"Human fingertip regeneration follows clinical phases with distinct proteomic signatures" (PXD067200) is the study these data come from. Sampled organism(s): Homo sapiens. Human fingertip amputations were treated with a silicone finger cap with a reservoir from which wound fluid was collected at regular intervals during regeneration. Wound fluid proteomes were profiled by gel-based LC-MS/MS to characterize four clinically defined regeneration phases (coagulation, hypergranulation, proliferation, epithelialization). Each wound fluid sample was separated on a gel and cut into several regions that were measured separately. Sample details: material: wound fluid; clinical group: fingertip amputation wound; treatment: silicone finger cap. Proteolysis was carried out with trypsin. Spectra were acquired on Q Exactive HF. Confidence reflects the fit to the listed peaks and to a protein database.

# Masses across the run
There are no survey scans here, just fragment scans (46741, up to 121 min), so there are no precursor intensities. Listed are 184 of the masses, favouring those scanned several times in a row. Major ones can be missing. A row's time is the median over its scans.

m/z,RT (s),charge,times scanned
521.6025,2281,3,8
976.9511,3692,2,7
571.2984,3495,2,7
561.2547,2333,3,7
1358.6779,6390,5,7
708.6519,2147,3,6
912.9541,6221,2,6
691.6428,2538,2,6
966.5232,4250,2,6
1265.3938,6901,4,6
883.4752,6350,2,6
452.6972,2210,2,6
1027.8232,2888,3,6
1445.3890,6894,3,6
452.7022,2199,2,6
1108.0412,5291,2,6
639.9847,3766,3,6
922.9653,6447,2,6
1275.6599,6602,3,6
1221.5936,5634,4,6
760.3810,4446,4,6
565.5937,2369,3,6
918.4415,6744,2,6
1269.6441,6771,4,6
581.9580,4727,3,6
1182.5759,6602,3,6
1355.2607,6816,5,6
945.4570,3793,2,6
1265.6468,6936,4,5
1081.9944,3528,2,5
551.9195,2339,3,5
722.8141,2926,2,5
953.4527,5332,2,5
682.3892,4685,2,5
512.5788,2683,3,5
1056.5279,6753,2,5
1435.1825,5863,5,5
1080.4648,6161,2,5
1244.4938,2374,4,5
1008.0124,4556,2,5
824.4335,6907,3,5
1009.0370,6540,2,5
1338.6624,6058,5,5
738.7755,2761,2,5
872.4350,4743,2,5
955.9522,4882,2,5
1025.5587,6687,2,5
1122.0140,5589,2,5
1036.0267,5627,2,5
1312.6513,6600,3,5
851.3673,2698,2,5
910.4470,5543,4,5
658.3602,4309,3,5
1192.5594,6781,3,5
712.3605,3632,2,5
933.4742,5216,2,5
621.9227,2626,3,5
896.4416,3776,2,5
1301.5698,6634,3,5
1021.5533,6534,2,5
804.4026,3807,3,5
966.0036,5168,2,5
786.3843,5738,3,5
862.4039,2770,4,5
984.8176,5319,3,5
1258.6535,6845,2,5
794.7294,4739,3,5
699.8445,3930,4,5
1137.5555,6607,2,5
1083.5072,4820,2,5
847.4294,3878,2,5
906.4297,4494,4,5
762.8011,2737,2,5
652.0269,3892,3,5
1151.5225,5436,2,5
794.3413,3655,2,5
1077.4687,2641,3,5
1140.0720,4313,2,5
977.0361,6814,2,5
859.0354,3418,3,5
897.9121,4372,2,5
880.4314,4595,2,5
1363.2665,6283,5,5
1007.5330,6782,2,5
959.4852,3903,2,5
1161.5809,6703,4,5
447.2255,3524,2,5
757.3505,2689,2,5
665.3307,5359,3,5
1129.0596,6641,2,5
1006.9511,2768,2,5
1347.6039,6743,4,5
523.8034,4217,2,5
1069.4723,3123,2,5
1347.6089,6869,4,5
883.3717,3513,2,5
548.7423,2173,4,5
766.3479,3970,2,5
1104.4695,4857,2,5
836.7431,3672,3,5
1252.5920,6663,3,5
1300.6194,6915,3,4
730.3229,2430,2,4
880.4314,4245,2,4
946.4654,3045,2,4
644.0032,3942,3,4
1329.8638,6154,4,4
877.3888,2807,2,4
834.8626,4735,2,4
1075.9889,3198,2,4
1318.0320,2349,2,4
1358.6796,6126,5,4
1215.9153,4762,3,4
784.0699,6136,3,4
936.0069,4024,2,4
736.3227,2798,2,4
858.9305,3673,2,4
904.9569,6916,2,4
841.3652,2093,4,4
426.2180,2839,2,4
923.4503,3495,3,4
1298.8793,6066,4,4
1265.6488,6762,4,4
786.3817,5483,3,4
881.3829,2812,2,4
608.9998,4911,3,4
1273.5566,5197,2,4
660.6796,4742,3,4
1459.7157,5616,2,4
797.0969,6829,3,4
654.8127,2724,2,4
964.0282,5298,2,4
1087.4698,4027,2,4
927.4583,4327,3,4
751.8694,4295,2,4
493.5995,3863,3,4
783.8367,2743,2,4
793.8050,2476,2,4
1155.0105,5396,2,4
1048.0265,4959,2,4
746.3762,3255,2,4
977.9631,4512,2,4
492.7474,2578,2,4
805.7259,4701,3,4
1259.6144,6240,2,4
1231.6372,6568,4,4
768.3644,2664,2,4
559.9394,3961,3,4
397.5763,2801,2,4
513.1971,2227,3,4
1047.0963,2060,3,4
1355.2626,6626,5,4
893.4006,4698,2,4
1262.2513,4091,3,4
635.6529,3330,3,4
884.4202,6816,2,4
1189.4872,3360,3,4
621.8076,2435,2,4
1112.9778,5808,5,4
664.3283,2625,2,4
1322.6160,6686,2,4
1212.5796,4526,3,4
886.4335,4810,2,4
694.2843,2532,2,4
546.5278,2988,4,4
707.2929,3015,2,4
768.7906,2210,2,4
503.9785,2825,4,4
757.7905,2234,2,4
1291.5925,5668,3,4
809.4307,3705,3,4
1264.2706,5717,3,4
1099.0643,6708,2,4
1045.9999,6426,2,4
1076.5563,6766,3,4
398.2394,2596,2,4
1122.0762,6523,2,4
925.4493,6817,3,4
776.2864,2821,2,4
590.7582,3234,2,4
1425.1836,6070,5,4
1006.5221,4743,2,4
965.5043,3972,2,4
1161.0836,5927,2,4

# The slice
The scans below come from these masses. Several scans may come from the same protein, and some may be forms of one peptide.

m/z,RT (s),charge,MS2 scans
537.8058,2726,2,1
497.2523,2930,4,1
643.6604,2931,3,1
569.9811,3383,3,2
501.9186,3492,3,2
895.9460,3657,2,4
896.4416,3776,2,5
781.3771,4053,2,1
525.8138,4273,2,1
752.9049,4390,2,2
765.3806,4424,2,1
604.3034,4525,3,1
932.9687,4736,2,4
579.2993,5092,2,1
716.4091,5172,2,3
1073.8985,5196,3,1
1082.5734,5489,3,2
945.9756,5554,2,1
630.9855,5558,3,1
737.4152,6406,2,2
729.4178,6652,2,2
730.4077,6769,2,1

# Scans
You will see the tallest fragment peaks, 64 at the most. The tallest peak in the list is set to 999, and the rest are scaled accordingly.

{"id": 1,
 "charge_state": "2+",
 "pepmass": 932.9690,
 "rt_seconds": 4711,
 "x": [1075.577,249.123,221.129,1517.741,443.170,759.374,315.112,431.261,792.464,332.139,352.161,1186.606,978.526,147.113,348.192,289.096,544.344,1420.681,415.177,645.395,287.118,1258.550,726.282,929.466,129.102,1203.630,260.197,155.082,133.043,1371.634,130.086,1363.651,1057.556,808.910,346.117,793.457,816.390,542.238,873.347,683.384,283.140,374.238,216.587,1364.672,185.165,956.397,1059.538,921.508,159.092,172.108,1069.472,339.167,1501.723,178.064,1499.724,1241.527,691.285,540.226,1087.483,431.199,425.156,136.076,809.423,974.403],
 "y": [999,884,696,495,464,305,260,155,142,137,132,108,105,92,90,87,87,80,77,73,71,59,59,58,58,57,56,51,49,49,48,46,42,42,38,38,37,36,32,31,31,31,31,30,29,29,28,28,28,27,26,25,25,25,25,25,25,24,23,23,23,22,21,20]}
Best match: TFVPGC[Carbamidomethyl]QPGEFTLGNIK 0.99
Fragment annotation:
y1-H2O+: 129.102
y1-NH3+: 130.086
immonium C(cam): 133.043
y1+: 147.113
int. PG: 155.082
a2+: 221.129
b2+: 249.123
y2+: 260.197
int. QPG: 283.140
int. C[Carbamidomethyl]Q: 289.096
int. PGC[Carbamidomethyl]: 315.112
int. GC[Carbamidomethyl]Q: 346.117
b3+: 348.192
y3+: 374.238
y4+: 431.261
int. PGC[Carbamidomethyl]Q: 443.170
int. PGC[Carbamidomethyl]QP: 540.226
y5+: 544.344
y6+: 645.395
y14++: 759.374
y7+: 792.464
y15++: 808.910
y8+: 921.508
y9+: 978.526
y10-H2O+: 1057.556
y10+: 1075.577
y11-NH3+: 1186.606
y11+: 1203.630
y13+: 1420.681
y14-H2O+: 1499.724
y14+: 1517.741

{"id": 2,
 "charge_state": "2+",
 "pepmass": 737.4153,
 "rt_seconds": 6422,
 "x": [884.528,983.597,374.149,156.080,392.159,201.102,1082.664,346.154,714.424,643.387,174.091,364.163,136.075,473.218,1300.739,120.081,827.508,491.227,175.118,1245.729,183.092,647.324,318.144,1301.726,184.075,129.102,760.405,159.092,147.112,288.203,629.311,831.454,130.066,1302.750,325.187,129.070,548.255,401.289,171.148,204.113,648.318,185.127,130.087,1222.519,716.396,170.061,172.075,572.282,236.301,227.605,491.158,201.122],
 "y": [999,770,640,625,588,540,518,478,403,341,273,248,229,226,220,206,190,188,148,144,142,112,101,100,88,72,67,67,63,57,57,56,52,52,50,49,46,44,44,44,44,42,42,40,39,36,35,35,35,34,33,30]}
Best match: [Acetyl]-WYVVGLAGNAILR 0.80; else none of these 0.20
Fragment annotation:
immonium Y: 136.075
immonium W: 159.092
y1+: 175.118
int. LA: 185.127
a1+: 201.102
y2+: 288.203
a2+: 364.163
b2-H2O+: 374.149
b2+: 392.159
y3+: 401.289
b3-H2O+: 473.218
b3+: 491.227
b4-H2O+: 572.282
b5-H2O+: 629.311
y6+: 643.387
b5+: 647.324
y7+: 714.424
b6+: 760.405
y8+: 827.508
y9+: 884.528
y10+: 983.597
y11+: 1082.664
y12+: 1245.729

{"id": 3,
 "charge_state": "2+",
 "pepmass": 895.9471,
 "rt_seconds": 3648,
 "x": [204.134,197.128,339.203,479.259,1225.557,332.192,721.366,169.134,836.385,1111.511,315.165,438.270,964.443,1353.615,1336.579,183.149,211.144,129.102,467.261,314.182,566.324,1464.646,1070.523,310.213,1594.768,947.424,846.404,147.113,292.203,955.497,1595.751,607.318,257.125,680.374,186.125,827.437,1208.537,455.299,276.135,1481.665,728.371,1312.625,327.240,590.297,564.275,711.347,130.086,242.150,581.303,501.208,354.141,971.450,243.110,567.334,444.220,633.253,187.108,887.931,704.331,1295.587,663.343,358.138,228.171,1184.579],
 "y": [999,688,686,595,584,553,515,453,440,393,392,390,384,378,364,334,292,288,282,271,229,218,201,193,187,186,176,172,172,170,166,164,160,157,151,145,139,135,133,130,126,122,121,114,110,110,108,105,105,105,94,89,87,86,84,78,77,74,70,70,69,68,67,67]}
Best match: VPLQQNFQDNQFQGK 0.99
Fragment annotation:
y1-H2O+: 129.102
y1-NH3+: 130.086
y1+: 147.113
a2+: 169.134
int. PL-CO: 183.149
y2-H2O+: 186.125
y2-NH3+: 187.108
b2+: 197.128
y2+: 204.134
int. PL: 211.144
int. LQ: 242.150
int. QN: 243.110
int. QQ: 257.125
int. FQ: 276.135
b3-H2O+: 292.203
b3+: 310.213
y3-H2O+: 314.182
y3-NH3+: 315.165
y3+: 332.192
int. PLQ: 339.203
int. QDN: 358.138
b4+: 438.270
int. PLQQ: 467.261
y4+: 479.259
b5+: 566.324
int. PLQQN: 581.303
y5-NH3+: 590.297
y5+: 607.318
b6-NH3+: 663.343
b6+: 680.374
y6-NH3+: 704.331
y6+: 721.366
int. PLQQNF: 728.371
b7+: 827.437
y7+: 836.385
y14++: 846.404
y8-NH3+: 947.424
b8+: 955.497
y8+: 964.443
b9+: 1070.523
y9+: 1111.511
b10+: 1184.579
y10-NH3+: 1208.537
y10+: 1225.557
b11-NH3+: 1295.587
b11+: 1312.625
y11-NH3+: 1336.579
y11+: 1353.615
y12-NH3+: 1464.646
y12+: 1481.665
y13+: 1594.768

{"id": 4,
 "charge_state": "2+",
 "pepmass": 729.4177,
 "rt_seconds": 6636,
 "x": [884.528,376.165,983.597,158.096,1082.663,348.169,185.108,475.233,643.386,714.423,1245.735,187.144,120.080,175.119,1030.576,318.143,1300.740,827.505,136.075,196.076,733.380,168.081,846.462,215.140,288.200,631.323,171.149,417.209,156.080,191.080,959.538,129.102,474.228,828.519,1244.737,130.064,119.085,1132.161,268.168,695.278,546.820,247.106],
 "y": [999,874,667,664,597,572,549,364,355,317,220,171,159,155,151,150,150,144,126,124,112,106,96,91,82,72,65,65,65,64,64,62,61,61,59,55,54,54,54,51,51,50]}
Best match: [Delta:H(2)C(2)]-WYVVGLAGNAILR 0.80; else none of these 0.20
Fragment annotation:
immonium Y: 136.075
y1+: 175.119
a1+: 185.108
y2+: 288.200
a2+: 348.169
b2+: 376.165
b3+: 475.233
b5+: 631.323
y6+: 643.386
y7+: 714.423
y8+: 827.505
y9+: 884.528
y10+: 983.597
y11+: 1082.663
y12+: 1245.735

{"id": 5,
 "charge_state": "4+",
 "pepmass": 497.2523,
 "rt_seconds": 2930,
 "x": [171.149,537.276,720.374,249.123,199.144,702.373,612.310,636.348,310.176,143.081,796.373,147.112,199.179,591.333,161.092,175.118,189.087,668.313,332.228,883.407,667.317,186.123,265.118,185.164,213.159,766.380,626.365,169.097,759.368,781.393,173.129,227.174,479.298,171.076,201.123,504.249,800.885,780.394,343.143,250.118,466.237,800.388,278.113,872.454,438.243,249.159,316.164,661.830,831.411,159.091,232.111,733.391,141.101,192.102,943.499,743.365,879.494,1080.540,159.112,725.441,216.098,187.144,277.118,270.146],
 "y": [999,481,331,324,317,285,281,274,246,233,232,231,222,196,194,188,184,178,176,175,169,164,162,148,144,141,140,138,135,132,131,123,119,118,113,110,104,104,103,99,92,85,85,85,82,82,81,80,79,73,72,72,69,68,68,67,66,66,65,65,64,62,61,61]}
Best match: VVSTNYNQHAM[Oxidation]VFFK[Carbamidomethyl]K 0.85; else none of these 0.15
Fragment annotation:
y1+: 147.112
a2+: 171.149
b2+: 199.144
y2+: 332.228
y3+: 479.298
y4+: 626.365
y10++: 661.830
y5+: 725.441
y11++: 743.365
y12++: 800.388
y12++ iso1: 800.885
y6+: 872.454
y7+: 943.499

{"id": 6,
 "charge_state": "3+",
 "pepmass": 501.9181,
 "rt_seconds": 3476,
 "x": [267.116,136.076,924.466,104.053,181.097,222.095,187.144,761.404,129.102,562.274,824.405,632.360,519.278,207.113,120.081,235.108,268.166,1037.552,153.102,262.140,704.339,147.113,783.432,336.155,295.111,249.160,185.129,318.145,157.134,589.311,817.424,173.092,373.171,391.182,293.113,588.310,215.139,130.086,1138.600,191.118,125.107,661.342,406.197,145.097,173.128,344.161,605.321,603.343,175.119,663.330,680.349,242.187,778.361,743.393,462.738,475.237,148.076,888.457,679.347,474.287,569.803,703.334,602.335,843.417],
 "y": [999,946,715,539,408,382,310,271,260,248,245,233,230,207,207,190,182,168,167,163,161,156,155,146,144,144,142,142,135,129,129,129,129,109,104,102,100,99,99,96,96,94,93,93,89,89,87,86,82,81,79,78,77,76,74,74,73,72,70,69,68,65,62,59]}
Best match: MYATIYELKEDK 0.99
Fragment annotation:
immonium M: 104.053
y1-H2O+: 129.102
y1-NH3+: 130.086
immonium Y: 136.076
int. AT-CO: 145.097
y1+: 147.113
int. AT: 173.092
int. TI-CO: 187.144
int. YA-CO: 207.113
int. TI: 215.139
int. YA: 235.108
int. LK: 242.187
y2+: 262.140
a2+: 267.116
int. YE: 293.113
b2+: 295.111
int. YAT-H2O: 318.145
int. YAT: 336.155
y3-H2O+: 373.171
y3+: 391.182
int. IYE: 406.197
y7++: 462.738
y4+: 519.278
b5-H2O+: 562.274
y9++: 569.803
y10++: 605.321
y5+: 632.360
y6-H2O+: 743.393
y6+: 761.404
y7+: 924.466
y8+: 1037.552
y9+: 1138.600

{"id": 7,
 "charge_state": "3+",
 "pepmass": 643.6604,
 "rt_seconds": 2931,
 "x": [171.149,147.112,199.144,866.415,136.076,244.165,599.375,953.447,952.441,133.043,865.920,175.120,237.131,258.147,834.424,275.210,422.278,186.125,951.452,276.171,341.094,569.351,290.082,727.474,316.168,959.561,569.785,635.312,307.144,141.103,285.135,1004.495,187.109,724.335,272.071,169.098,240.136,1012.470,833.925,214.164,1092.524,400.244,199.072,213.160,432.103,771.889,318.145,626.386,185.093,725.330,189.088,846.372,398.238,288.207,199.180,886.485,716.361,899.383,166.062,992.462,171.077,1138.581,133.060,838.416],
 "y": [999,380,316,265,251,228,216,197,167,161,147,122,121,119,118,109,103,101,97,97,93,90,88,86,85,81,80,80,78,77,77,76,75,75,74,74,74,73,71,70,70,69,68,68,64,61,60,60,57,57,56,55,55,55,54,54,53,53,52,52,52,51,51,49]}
Against scan 5, the neutral mass is about 57.02 Da lighter. The peaks in common include that scan's b2+ and y1+. Moved by the same mass, divided by the ion's charge: that scan's y2+ to 275.210, y3+ to 422.278, y4+ to 569.351, y7+ to 886.485, y12++ to 771.889.
Best match: VVSTNYNQHAM[Oxidation]VFFKK 0.90
Fragment annotation:
immonium Y: 136.076
y1+: 147.112
a2+: 171.149
b2+: 199.144
y2+: 275.210
y3+: 422.278
y4+: 569.351
y12++: 771.889
y14-CH4SO++: 833.925
y14-CH4SO++ iso1: 834.424
y14++: 865.920
y14++ iso1: 866.415
y7+: 886.485

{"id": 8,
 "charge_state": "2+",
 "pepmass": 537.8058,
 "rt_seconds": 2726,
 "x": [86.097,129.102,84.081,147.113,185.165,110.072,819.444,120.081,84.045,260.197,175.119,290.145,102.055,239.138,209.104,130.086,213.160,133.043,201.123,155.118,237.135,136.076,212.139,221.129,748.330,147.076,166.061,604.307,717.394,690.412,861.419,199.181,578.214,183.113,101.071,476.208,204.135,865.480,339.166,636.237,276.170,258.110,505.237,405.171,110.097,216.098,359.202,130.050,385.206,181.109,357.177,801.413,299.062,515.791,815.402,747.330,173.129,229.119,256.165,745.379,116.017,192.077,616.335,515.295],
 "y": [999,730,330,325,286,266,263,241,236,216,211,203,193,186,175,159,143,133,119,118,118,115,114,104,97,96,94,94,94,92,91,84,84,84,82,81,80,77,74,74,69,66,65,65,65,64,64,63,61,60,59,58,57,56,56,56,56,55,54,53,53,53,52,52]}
Best match: [Delta:H(2)C(2)]-TKELTSELK 0.85; else none of these 0.15
Fragment annotation:
immonium E-H2O: 84.045
immonium K-NH3: 84.081
immonium L/I: 86.097
immonium E: 102.055
y1-H2O+: 129.102
y1-NH3+: 130.086
y1+: 147.113
b2-NH3+: 239.138
b2+: 256.165
y2+: 260.197
b3+: 385.206
y7+: 819.444

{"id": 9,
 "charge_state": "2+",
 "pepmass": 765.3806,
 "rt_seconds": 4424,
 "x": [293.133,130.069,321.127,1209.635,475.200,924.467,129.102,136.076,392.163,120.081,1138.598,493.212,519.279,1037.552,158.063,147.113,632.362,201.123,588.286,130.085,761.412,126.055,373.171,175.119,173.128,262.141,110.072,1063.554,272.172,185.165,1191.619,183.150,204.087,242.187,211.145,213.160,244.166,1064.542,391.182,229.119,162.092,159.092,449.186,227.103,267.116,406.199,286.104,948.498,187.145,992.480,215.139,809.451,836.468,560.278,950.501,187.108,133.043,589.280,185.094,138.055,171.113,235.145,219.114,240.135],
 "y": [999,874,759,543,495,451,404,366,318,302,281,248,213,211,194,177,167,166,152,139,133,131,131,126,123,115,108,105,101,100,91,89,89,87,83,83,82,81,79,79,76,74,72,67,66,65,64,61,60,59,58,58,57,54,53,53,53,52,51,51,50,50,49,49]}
Against scan 6, the neutral mass is about 26.01 Da heavier. The peaks in common include scan 6's y2+, y3+, y4+, y5+, y6+, y7+, y8+ and y9+. Moved by the same mass: that scan's b2+ to 321.127.
Best match: [Delta:H(2)C(2)]-MYATIYELKEDK 0.85; else none of these 0.15
Fragment annotation:
y1-H2O+: 129.102
a1+: 130.069
y1-NH3+: 130.085
immonium Y: 136.076
y1+: 147.113
b1+: 158.063
int. TI-CO: 187.145
int. TI: 215.139
int. LK: 242.187
y2+: 262.141
a2+: 293.133
b2+: 321.127
y3-H2O+: 373.171
y3+: 391.182
b3+: 392.163
int. IYE: 406.199
b4-H2O+: 475.200
b4+: 493.212
y4+: 519.279
b5-H2O+: 588.286
y5+: 632.362
y6+: 761.412
y7+: 924.467
y8+: 1037.552
y9+: 1138.598
y10-H2O+: 1191.619
y10+: 1209.635

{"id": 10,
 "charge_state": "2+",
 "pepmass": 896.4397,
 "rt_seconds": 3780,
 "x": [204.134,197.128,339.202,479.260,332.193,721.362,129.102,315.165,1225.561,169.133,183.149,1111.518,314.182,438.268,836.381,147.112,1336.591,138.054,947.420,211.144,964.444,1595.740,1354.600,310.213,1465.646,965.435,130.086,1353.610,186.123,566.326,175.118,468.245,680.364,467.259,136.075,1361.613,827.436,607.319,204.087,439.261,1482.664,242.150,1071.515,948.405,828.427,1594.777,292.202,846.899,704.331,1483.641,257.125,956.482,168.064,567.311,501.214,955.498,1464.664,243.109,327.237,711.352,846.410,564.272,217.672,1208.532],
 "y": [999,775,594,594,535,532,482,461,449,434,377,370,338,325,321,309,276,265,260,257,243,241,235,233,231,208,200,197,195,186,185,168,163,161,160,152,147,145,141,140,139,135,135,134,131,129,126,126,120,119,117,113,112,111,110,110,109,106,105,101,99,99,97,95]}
Compared with scan 3, this peptide measures about 0.99 Da heavier. Shared peaks include that scan's y3+, y4+, y5+, y6+, y7+, y8+, y9+ and y10+. Shifted by that mass: scan 3's b5+ to 567.311, b7+ to 828.427, b8+ to 956.482, b9+ to 1071.515, y11+ to 1354.600.
Best match: VPLQQ[Deamidated]NFQDNQFQGK 0.70; else VPLQ[Deamidated]QNFQDNQFQGK 0.25
The site of the modification is ambiguous.
Fragment annotation under the best match:
y1-H2O+: 129.102
y1-NH3+: 130.086
y1+: 147.112
a2+: 169.133
int. PL-CO: 183.149
y2-H2O+: 186.123
b2+: 197.128
y2+: 204.134
int. PL: 211.144
int. LQ: 242.150
int. NQ: 243.109
b3-H2O+: 292.202
b3+: 310.213
y3-H2O+: 314.182
y3-NH3+: 315.165
y3+: 332.193
int. PLQ: 339.202
b4+: 438.268
int. PLQQ[Deamidated]: 468.245
y4+: 479.260
b5+: 567.311
y5+: 607.319
y6-NH3+: 704.331
y6+: 721.362
b7+: 828.427
y7+: 836.381
y14++: 846.899
y8-NH3+: 947.420
b8+: 956.482
y8+: 964.444
b9+: 1071.515
y9+: 1111.518
y10-NH3+: 1208.532
y10+: 1225.561
y11-H2O+: 1336.591
y11+: 1354.600
y12-H2O+: 1464.664
y12-NH3+: 1465.646
y12+: 1482.664
y13+: 1595.740

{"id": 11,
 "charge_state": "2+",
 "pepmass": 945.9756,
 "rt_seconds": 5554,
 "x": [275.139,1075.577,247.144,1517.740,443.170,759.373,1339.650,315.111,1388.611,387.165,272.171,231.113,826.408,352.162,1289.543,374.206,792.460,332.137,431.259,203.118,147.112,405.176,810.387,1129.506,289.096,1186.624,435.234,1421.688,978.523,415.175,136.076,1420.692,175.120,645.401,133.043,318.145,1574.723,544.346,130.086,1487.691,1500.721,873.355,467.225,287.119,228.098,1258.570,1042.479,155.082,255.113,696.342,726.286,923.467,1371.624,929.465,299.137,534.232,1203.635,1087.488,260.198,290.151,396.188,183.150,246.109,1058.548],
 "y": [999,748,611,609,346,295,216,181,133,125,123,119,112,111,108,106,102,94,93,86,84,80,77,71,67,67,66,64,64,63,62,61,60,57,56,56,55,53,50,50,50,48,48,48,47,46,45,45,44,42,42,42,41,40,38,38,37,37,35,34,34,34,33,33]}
Compared with scan 1, the neutral mass is about 26.01 Da heavier. Recurring here: scan 1's y5+, y6+, y7+, y9+, y10+, y11+, y13+ and y14++. Moved by the same mass: scan 1's b2+ to 275.139, b3+ to 374.206.
Best match: [Delta:H(2)C(2)]-TFVPGC[Carbamidomethyl]QPGEFTLGNIK 0.85; else none of these 0.15
Fragment annotation:
y1-NH3+: 130.086
immonium C(cam): 133.043
y1+: 147.112
int. PG: 155.082
a2+: 247.144
y2+: 260.198
b2+: 275.139
int. C[Carbamidomethyl]Q: 289.096
int. PGC[Carbamidomethyl]: 315.111
b3+: 374.206
y4+: 431.259
int. PGC[Carbamidomethyl]Q: 443.170
y5+: 544.346
y6+: 645.401
y14++: 759.373
y7+: 792.460
y9+: 978.523
y10-NH3+: 1058.548
y10+: 1075.577
y11-NH3+: 1186.624
y11+: 1203.635
y13+: 1420.692
y13+ iso1: 1421.688
y14-NH3+: 1500.721

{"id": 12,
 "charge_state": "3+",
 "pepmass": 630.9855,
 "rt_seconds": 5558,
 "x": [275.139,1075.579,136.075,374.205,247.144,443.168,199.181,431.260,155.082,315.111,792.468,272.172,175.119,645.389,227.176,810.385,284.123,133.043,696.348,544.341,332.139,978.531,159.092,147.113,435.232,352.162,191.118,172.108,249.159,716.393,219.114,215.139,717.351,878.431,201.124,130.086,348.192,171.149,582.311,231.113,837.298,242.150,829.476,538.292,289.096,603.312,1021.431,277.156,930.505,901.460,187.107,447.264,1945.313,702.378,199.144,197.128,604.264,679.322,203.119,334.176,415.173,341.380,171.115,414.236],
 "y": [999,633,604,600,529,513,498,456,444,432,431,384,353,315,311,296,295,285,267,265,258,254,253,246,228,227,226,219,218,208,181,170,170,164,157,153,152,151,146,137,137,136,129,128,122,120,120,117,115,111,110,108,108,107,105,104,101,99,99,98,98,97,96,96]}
The same neutral mass as scan 11, at another charge and at about the same time. Shared peaks include scan 11's b3+, y1+, y4+, y5+, y6+, y7+, y9+ and y10+.
Best match: [Delta:H(2)C(2)]-TFVPGC[Carbamidomethyl]QPGEFTLGNIK 0.85; else none of these 0.15
Fragment annotation:
y1-NH3+: 130.086
immonium C(cam): 133.043
y1+: 147.113
a2+: 247.144
b2+: 275.139
int. PGE: 284.123
int. PGC[Carbamidomethyl]: 315.111
b3+: 374.205
y4-NH3+: 414.236
y4+: 431.260
int. PGC[Carbamidomethyl]Q: 443.168
y10++: 538.292
y5+: 544.341
y6+: 645.389
y7+: 792.468
y9+: 978.531
y10+: 1075.579

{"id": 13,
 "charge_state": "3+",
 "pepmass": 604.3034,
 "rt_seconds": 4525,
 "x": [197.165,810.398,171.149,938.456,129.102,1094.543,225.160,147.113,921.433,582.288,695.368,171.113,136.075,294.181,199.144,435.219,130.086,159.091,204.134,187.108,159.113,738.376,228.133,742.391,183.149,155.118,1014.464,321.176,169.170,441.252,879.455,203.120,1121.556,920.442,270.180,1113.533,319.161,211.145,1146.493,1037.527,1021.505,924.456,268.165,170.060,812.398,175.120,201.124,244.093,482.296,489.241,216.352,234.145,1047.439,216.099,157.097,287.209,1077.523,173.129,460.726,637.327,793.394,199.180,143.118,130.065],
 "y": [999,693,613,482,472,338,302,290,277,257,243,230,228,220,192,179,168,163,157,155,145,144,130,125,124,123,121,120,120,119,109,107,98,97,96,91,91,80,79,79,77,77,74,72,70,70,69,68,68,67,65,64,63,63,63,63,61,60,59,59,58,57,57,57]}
Best match: [Delta:H(2)C(2)]-VVSTNYNQHAMVFFK 0.75; else none of these 0.25
Fragment annotation:
y1-H2O+: 129.102
y1-NH3+: 130.086
immonium Y: 136.075
y1+: 147.113
a2+: 197.165
b2+: 225.160
y2+: 294.181
y3+: 441.252
y6+: 742.391
y7+: 879.455
y9+: 1121.556

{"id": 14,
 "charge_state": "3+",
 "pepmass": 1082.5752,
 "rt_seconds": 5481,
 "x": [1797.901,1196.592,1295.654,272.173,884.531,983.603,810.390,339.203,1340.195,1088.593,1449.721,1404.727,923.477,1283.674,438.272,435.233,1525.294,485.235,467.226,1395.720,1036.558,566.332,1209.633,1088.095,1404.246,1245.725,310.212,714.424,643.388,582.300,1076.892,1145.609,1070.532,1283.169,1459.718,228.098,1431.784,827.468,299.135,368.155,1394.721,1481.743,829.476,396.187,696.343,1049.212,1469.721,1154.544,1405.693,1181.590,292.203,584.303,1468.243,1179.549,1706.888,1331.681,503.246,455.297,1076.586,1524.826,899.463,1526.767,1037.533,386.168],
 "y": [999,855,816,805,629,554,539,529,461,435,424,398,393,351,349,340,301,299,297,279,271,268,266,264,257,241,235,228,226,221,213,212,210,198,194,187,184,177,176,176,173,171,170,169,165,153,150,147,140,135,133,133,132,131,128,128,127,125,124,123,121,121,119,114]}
Best match: VPLQQNFQDNQFQGK[Trimethyl]WYVVGLAGNAILR 0.35; else none of these 0.65
Fragment annotation:
b3-H2O+: 292.203
b3+: 310.212
int. PLQ: 339.203
b4+: 438.272
y4-NH3+: 455.297
b5+: 566.332
y6+: 643.388
y7+: 714.424
y9+: 884.531
b15-NH3++: 899.463
y10+: 983.603
b9+: 1070.532
parent-H2O+++: 1076.586
parent-NH3+++: 1076.892
y19++: 1088.593
b19++: 1181.590
y12+: 1245.725
y22++: 1283.674
y23-H2O++: 1331.681
y24-H2O++: 1395.720
y24++: 1404.727
y13+: 1431.784
b12+: 1459.718
y26++: 1525.294
b15-NH3+: 1797.901

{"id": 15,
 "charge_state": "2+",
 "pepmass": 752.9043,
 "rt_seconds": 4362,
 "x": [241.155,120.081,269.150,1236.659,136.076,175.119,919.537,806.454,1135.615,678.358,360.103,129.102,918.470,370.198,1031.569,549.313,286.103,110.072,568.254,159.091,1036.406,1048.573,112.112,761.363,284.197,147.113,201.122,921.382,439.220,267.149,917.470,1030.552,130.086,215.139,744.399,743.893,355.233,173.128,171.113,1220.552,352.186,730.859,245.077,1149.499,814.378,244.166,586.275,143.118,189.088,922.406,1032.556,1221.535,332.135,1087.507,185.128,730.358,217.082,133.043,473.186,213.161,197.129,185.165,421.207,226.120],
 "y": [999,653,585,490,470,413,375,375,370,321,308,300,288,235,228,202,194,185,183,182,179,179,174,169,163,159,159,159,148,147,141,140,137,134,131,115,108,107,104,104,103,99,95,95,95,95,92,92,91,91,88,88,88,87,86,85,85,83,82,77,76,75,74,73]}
Best match: [Delta:H(2)C(2)]-ELTSELKENFIR 0.85; else none of these 0.15
Fragment annotation:
immonium F: 120.081
y1+: 175.119
int. TS: 189.088
int. LT-H2O: 197.129
int. LT: 215.139
int. SE: 217.082
a2+: 241.155
b2+: 269.150
b3-H2O+: 352.186
b3+: 370.198
b4-H2O+: 439.220
y4+: 549.313
b5+: 586.275
y5+: 678.358
parent-H2O++: 743.893
parent-NH3++: 744.399
y6+: 806.454
y7+: 919.537
y8+: 1048.573
y9+: 1135.615
y10+: 1236.659

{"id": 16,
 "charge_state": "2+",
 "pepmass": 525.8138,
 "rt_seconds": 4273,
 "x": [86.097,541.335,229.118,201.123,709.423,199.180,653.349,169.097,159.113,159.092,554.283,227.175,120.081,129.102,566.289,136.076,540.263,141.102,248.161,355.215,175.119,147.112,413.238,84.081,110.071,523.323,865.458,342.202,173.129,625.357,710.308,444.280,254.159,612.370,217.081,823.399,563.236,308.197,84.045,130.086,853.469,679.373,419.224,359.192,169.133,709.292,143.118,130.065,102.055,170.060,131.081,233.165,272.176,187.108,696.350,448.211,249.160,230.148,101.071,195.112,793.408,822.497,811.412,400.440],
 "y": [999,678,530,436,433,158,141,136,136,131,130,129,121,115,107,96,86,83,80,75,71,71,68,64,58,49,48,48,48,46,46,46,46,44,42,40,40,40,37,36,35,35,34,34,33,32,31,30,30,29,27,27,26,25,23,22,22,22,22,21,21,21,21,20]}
Best match: DLIPAPPLSK 0.99
Fragment annotation:
immonium K-NH3: 84.081
immonium L/I: 86.097
y1-H2O+: 129.102
y1-NH3+: 130.086
int. PA-CO: 141.102
y1+: 147.112
int. PA: 169.097
int. PP: 195.112
int. LI-CO: 199.180
a2+: 201.123
int. LI: 227.175
b2+: 229.118
int. PPL: 308.197
b3+: 342.202
y7++: 355.215
y4+: 444.280
y5-H2O+: 523.323
y5+: 541.335
y6+: 612.370
y7+: 709.423
y8+: 822.497

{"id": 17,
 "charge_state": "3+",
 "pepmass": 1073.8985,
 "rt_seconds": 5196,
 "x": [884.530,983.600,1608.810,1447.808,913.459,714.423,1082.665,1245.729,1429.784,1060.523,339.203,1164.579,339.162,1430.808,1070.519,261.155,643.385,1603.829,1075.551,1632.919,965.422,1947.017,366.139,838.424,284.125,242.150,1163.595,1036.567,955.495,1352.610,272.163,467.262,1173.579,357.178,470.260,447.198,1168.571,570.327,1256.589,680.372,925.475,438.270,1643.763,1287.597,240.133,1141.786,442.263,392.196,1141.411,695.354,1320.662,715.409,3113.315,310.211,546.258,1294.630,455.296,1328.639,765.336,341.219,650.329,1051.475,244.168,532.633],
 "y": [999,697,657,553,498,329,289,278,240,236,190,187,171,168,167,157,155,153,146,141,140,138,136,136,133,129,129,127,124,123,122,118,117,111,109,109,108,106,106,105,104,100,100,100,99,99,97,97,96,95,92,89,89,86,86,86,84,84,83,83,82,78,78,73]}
Best match: VPLQQNFQDNQFQGKW[Oxidation]YVVGLAGNAILR 0.40; else none of these 0.60
Fragment annotation:
int. LQ: 242.150
b3+: 310.211
int. PLQ: 339.203
int. VGLA: 341.219
b4+: 438.270
y4-NH3+: 455.296
int. PLQQ: 467.262
y6+: 643.385
b6+: 680.372
y7+: 714.423
y9+: 884.530
b8+: 955.495
y10+: 983.600
b9+: 1070.519
y11+: 1082.665
b19++: 1168.571
y12+: 1245.729
y13+: 1447.808
y15+: 1632.919

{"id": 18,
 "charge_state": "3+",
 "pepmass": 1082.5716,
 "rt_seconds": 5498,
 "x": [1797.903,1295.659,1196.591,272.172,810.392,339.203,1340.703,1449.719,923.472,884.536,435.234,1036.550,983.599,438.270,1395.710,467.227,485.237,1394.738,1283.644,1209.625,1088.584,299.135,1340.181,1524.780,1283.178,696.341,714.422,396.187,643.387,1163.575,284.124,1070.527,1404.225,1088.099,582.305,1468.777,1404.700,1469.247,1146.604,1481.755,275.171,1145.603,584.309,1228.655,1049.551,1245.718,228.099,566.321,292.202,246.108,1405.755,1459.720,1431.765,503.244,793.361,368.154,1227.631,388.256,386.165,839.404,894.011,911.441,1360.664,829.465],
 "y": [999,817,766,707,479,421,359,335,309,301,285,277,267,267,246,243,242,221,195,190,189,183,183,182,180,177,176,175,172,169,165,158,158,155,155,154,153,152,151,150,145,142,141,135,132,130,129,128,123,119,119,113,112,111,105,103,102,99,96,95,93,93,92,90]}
Best match: unassigned

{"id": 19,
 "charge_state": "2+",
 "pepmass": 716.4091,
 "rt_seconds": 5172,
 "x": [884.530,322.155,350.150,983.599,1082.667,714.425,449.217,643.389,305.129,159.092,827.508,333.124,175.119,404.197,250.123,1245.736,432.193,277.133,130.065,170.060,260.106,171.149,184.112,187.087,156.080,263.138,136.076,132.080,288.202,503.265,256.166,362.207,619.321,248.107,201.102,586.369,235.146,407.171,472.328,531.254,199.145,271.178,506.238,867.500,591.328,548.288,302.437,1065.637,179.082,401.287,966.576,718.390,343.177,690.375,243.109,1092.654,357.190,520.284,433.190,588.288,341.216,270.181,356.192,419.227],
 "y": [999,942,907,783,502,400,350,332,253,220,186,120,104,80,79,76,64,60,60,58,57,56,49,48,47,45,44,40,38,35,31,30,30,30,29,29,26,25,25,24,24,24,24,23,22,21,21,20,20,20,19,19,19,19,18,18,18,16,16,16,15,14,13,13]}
Best match: WYVVGLAGNAILR 0.99
Fragment annotation:
immonium Y: 136.076
immonium W: 159.092
int. VV-CO: 171.149
y1+: 175.119
int. VV: 199.145
int. YV-CO: 235.146
int. AGN: 243.109
int. VVG: 256.166
int. YV: 263.138
int. VGL: 270.181
y2-NH3+: 271.178
y2+: 288.202
a2+: 322.155
int. VGLA: 341.216
b2+: 350.150
int. LAGN: 356.192
int. YVV: 362.207
y3+: 401.287
int. YVVG: 419.227
b3+: 449.217
y4+: 472.328
b4+: 548.288
y5+: 586.369
y6+: 643.389
y7+: 714.425
b6+: 718.390
y8+: 827.508
y9-NH3+: 867.500
y9+: 884.530
y10-NH3+: 966.576
y10+: 983.599
y11-NH3+: 1065.637
y11+: 1082.667
y12+: 1245.736

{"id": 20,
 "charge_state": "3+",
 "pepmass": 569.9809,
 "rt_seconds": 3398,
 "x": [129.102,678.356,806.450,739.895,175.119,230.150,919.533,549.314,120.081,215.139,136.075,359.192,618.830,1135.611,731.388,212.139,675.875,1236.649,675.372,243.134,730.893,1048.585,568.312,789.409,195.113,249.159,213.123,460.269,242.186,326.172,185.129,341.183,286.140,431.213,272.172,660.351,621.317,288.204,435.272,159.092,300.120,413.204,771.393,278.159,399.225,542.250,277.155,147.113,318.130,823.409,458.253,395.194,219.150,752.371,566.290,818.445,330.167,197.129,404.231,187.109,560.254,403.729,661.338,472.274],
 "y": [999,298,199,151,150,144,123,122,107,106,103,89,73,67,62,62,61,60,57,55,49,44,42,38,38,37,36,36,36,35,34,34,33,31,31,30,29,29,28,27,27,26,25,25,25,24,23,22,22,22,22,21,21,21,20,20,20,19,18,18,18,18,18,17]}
Against scan 15, the neutral mass is about 203.13 Da heavier. Shared peaks include that scan's y1+, y4+, y5+, y6+, y7+, y8+, y9+ and y10+. Shifted by that mass: scan 15's b2+ to 472.274 (b4+ here), b5+ to 789.409 (b7+ here).
Best match: TKELTSELKENFIR 0.99
Fragment annotation:
immonium F: 120.081
y1+: 175.119
int. LT-H2O: 197.129
b2-H2O+: 212.139
b2-NH3+: 213.123
int. LT: 215.139
b2+: 230.150
int. LK: 242.186
int. EL: 243.134
b5-H2O++: 278.159
y2+: 288.204
int. TSE-H2O: 300.120
int. TSE: 318.130
int. SEL: 330.167
b3-H2O+: 341.183
b3+: 359.192
y6++: 403.729
y6++ iso1: 404.231
int. ELTS: 431.213
y3+: 435.272
y7++: 460.269
b4+: 472.274
y4+: 549.314
y9++: 568.312
y10++: 618.830
b6+: 660.351
y5-NH3+: 661.338
y11++: 675.372
y11++ iso1: 675.875
y5+: 678.356
y12-H2O++: 730.893
y12-NH3++: 731.388
y12++: 739.895
b7-H2O+: 771.393
b7+: 789.409
y6+: 806.450
y7+: 919.533
y8+: 1048.585
y9+: 1135.611
y10+: 1236.649

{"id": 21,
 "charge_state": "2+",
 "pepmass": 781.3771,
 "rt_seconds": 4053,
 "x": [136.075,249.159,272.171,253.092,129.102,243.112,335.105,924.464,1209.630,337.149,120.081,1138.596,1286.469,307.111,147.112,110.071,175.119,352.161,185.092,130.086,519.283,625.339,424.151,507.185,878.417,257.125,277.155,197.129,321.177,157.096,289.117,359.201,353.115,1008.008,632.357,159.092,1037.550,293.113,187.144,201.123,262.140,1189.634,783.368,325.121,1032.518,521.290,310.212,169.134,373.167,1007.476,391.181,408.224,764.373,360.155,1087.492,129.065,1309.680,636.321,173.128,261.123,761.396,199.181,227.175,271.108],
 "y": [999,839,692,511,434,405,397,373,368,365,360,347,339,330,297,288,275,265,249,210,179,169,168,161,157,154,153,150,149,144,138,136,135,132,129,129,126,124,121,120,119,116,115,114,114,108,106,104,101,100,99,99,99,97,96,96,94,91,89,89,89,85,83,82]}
Against scan 6, this peptide measures about 58.01 Da heavier. The peaks in common include that scan's y2+, y3+, y4+, y5+, y6+, y7+, y8+ and y9+. Moved by the same mass: scan 6's b2+ to 353.115.
Best match: [Acetyl]-M[Oxidation]YATIYELKEDK 0.65; else none of these 0.35
Fragment annotation:
y1-H2O+: 129.102
y1-NH3+: 130.086
immonium Y: 136.075
y1+: 147.112
y2+: 262.140
b2-CH4SO+: 289.117
a2+: 325.121
b2-H2O+: 335.105
b2+: 353.115
b3-CH4SO+: 360.155
y3-H2O+: 373.167
y3+: 391.181
b3+: 424.151
b4-H2O+: 507.185
y4+: 519.283
y5+: 632.357
y6+: 761.396
y7+: 924.464
y8+: 1037.550
y9+: 1138.596
y10+: 1209.630

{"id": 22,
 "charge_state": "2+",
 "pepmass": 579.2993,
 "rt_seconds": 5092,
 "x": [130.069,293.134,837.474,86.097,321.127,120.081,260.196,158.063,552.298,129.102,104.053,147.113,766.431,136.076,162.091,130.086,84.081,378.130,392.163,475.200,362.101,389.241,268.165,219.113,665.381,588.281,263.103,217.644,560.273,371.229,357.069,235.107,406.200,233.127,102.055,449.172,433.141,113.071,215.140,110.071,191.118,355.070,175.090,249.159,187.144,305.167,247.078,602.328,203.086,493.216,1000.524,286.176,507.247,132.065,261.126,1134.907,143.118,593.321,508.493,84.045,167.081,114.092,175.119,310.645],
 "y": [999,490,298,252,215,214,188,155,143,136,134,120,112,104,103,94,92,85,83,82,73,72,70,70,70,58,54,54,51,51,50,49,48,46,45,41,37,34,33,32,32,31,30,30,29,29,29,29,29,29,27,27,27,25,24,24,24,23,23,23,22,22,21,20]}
Compared with scan 9, this peptide measures about 372.16 Da lighter. Recurring here: that scan's b1+, b2+, b3+, b4+ and y1+. Shifted by that mass: that scan's y5+ to 260.196 (y2+ here), y6+ to 389.241 (y3+ here), y7+ to 552.298 (y4+ here), y8+ to 665.381 (y5+ here), y9+ to 766.431 (y6+ here).
Best match: [Delta:H(2)C(2)]-MYATIYELK 0.90
Fragment annotation:
immonium E-H2O: 84.045
immonium K-NH3: 84.081
immonium L/I: 86.097
immonium E: 102.055
immonium M: 104.053
y1-H2O+: 129.102
a1+: 130.069
y1-NH3+: 130.086
immonium Y: 136.076
y1+: 147.113
b1+: 158.063
int. TI-CO: 187.144
int. TI: 215.140
int. YA: 235.107
y2+: 260.196
int. ATI-H2O: 268.165
int. ATI: 286.176
a2+: 293.134
b2+: 321.127
y3-H2O+: 371.229
y3+: 389.241
b3+: 392.163
int. IYE: 406.200
b4-H2O+: 475.200
b4+: 493.216
int. TIYE: 507.247
y4+: 552.298
b5-H2O+: 588.281
y5+: 665.381
y6+: 766.431
y7+: 837.474
y8+: 1000.524

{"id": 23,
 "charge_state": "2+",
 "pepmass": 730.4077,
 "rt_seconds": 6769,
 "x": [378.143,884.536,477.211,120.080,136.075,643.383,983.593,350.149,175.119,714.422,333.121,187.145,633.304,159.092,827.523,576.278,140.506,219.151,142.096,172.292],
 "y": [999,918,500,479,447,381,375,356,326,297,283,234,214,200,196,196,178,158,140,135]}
Against scan 19, this peptide measures about 28.00 Da heavier. Recurring here: that scan's y1+, y6+, y7+, y9+ and y10+. Shifted by that mass: that scan's b2+ to 378.143, b3+ to 477.211, b4+ to 576.278.
Best match: [Formyl]-WYVVGLAGNAILR 0.90
Fragment annotation:
immonium Y: 136.075
immonium W: 159.092
y1+: 175.119
a2+: 350.149
b2+: 378.143
b3+: 477.211
b4+: 576.278
b5+: 633.304
y6+: 643.383
y7+: 714.422
y9+: 884.536
y10+: 983.593

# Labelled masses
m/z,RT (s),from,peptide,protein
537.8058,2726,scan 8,[Delta:H(2)C(2)]-TKELTSELK,LCN2
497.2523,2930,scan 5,VVSTNYNQHAM[Oxidation]VFFK[Carbamidomethyl]K,LCN2
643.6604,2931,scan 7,VVSTNYNQHAM[Oxidation]VFFKK,LCN2
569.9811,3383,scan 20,TKELTSELKENFIR,LCN2
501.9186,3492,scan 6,MYATIYELKEDK,LCN2
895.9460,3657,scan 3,VPLQQNFQDNQFQGK,LCN2
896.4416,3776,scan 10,VPLQQ[Deamidated]NFQDNQFQGK (site uncertain),LCN2
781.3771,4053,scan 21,[Acetyl]-M[Oxidation]YATIYELKEDK (uncertain),"LCN2, if the peptide is right"
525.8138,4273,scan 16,DLIPAPPLSK,LCN2
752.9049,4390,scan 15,[Delta:H(2)C(2)]-ELTSELKENFIR,LCN2
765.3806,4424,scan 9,[Delta:H(2)C(2)]-MYATIYELKEDK,LCN2
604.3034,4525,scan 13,[Delta:H(2)C(2)]-VVSTNYNQHAMVFFK (uncertain),"LCN2, if the peptide is right"
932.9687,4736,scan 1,TFVPGC[Carbamidomethyl]QPGEFTLGNIK,LCN2
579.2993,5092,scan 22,[Delta:H(2)C(2)]-MYATIYELK,LCN2
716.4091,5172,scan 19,WYVVGLAGNAILR,LCN2
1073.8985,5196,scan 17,VPLQQNFQDNQFQGKW[Oxidation]YVVGLAGNAILR (only a guess),"LCN2, if the peptide is right"
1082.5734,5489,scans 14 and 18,VPLQQNFQDNQFQGK[Trimethyl]WYVVGLAGNAILR (only a guess),"LCN2, if the peptide is right"
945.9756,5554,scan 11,[Delta:H(2)C(2)]-TFVPGC[Carbamidomethyl]QPGEFTLGNIK,LCN2
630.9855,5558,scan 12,[Delta:H(2)C(2)]-TFVPGC[Carbamidomethyl]QPGEFTLGNIK,LCN2
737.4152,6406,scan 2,[Acetyl]-WYVVGLAGNAILR (uncertain),"LCN2, if the peptide is right"
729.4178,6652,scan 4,[Delta:H(2)C(2)]-WYVVGLAGNAILR (uncertain),"LCN2, if the peptide is right"
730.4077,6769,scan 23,[Formyl]-WYVVGLAGNAILR,LCN2

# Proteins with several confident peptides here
- Scans 1, 3, 5, 6, 7, 8, 9, 10, 11, 12, 15, 16, 19, 20, 22 and 23: 10 peptides of Neutrophil gelatinase-associated lipocalin (LCN2, P80188). These scans cover residues 26-63, 71-82, 102-118, 130-145 and 161-174 of its 198 residues. Scans 2, 4, 13, 14, 17 and 21 may belong here too.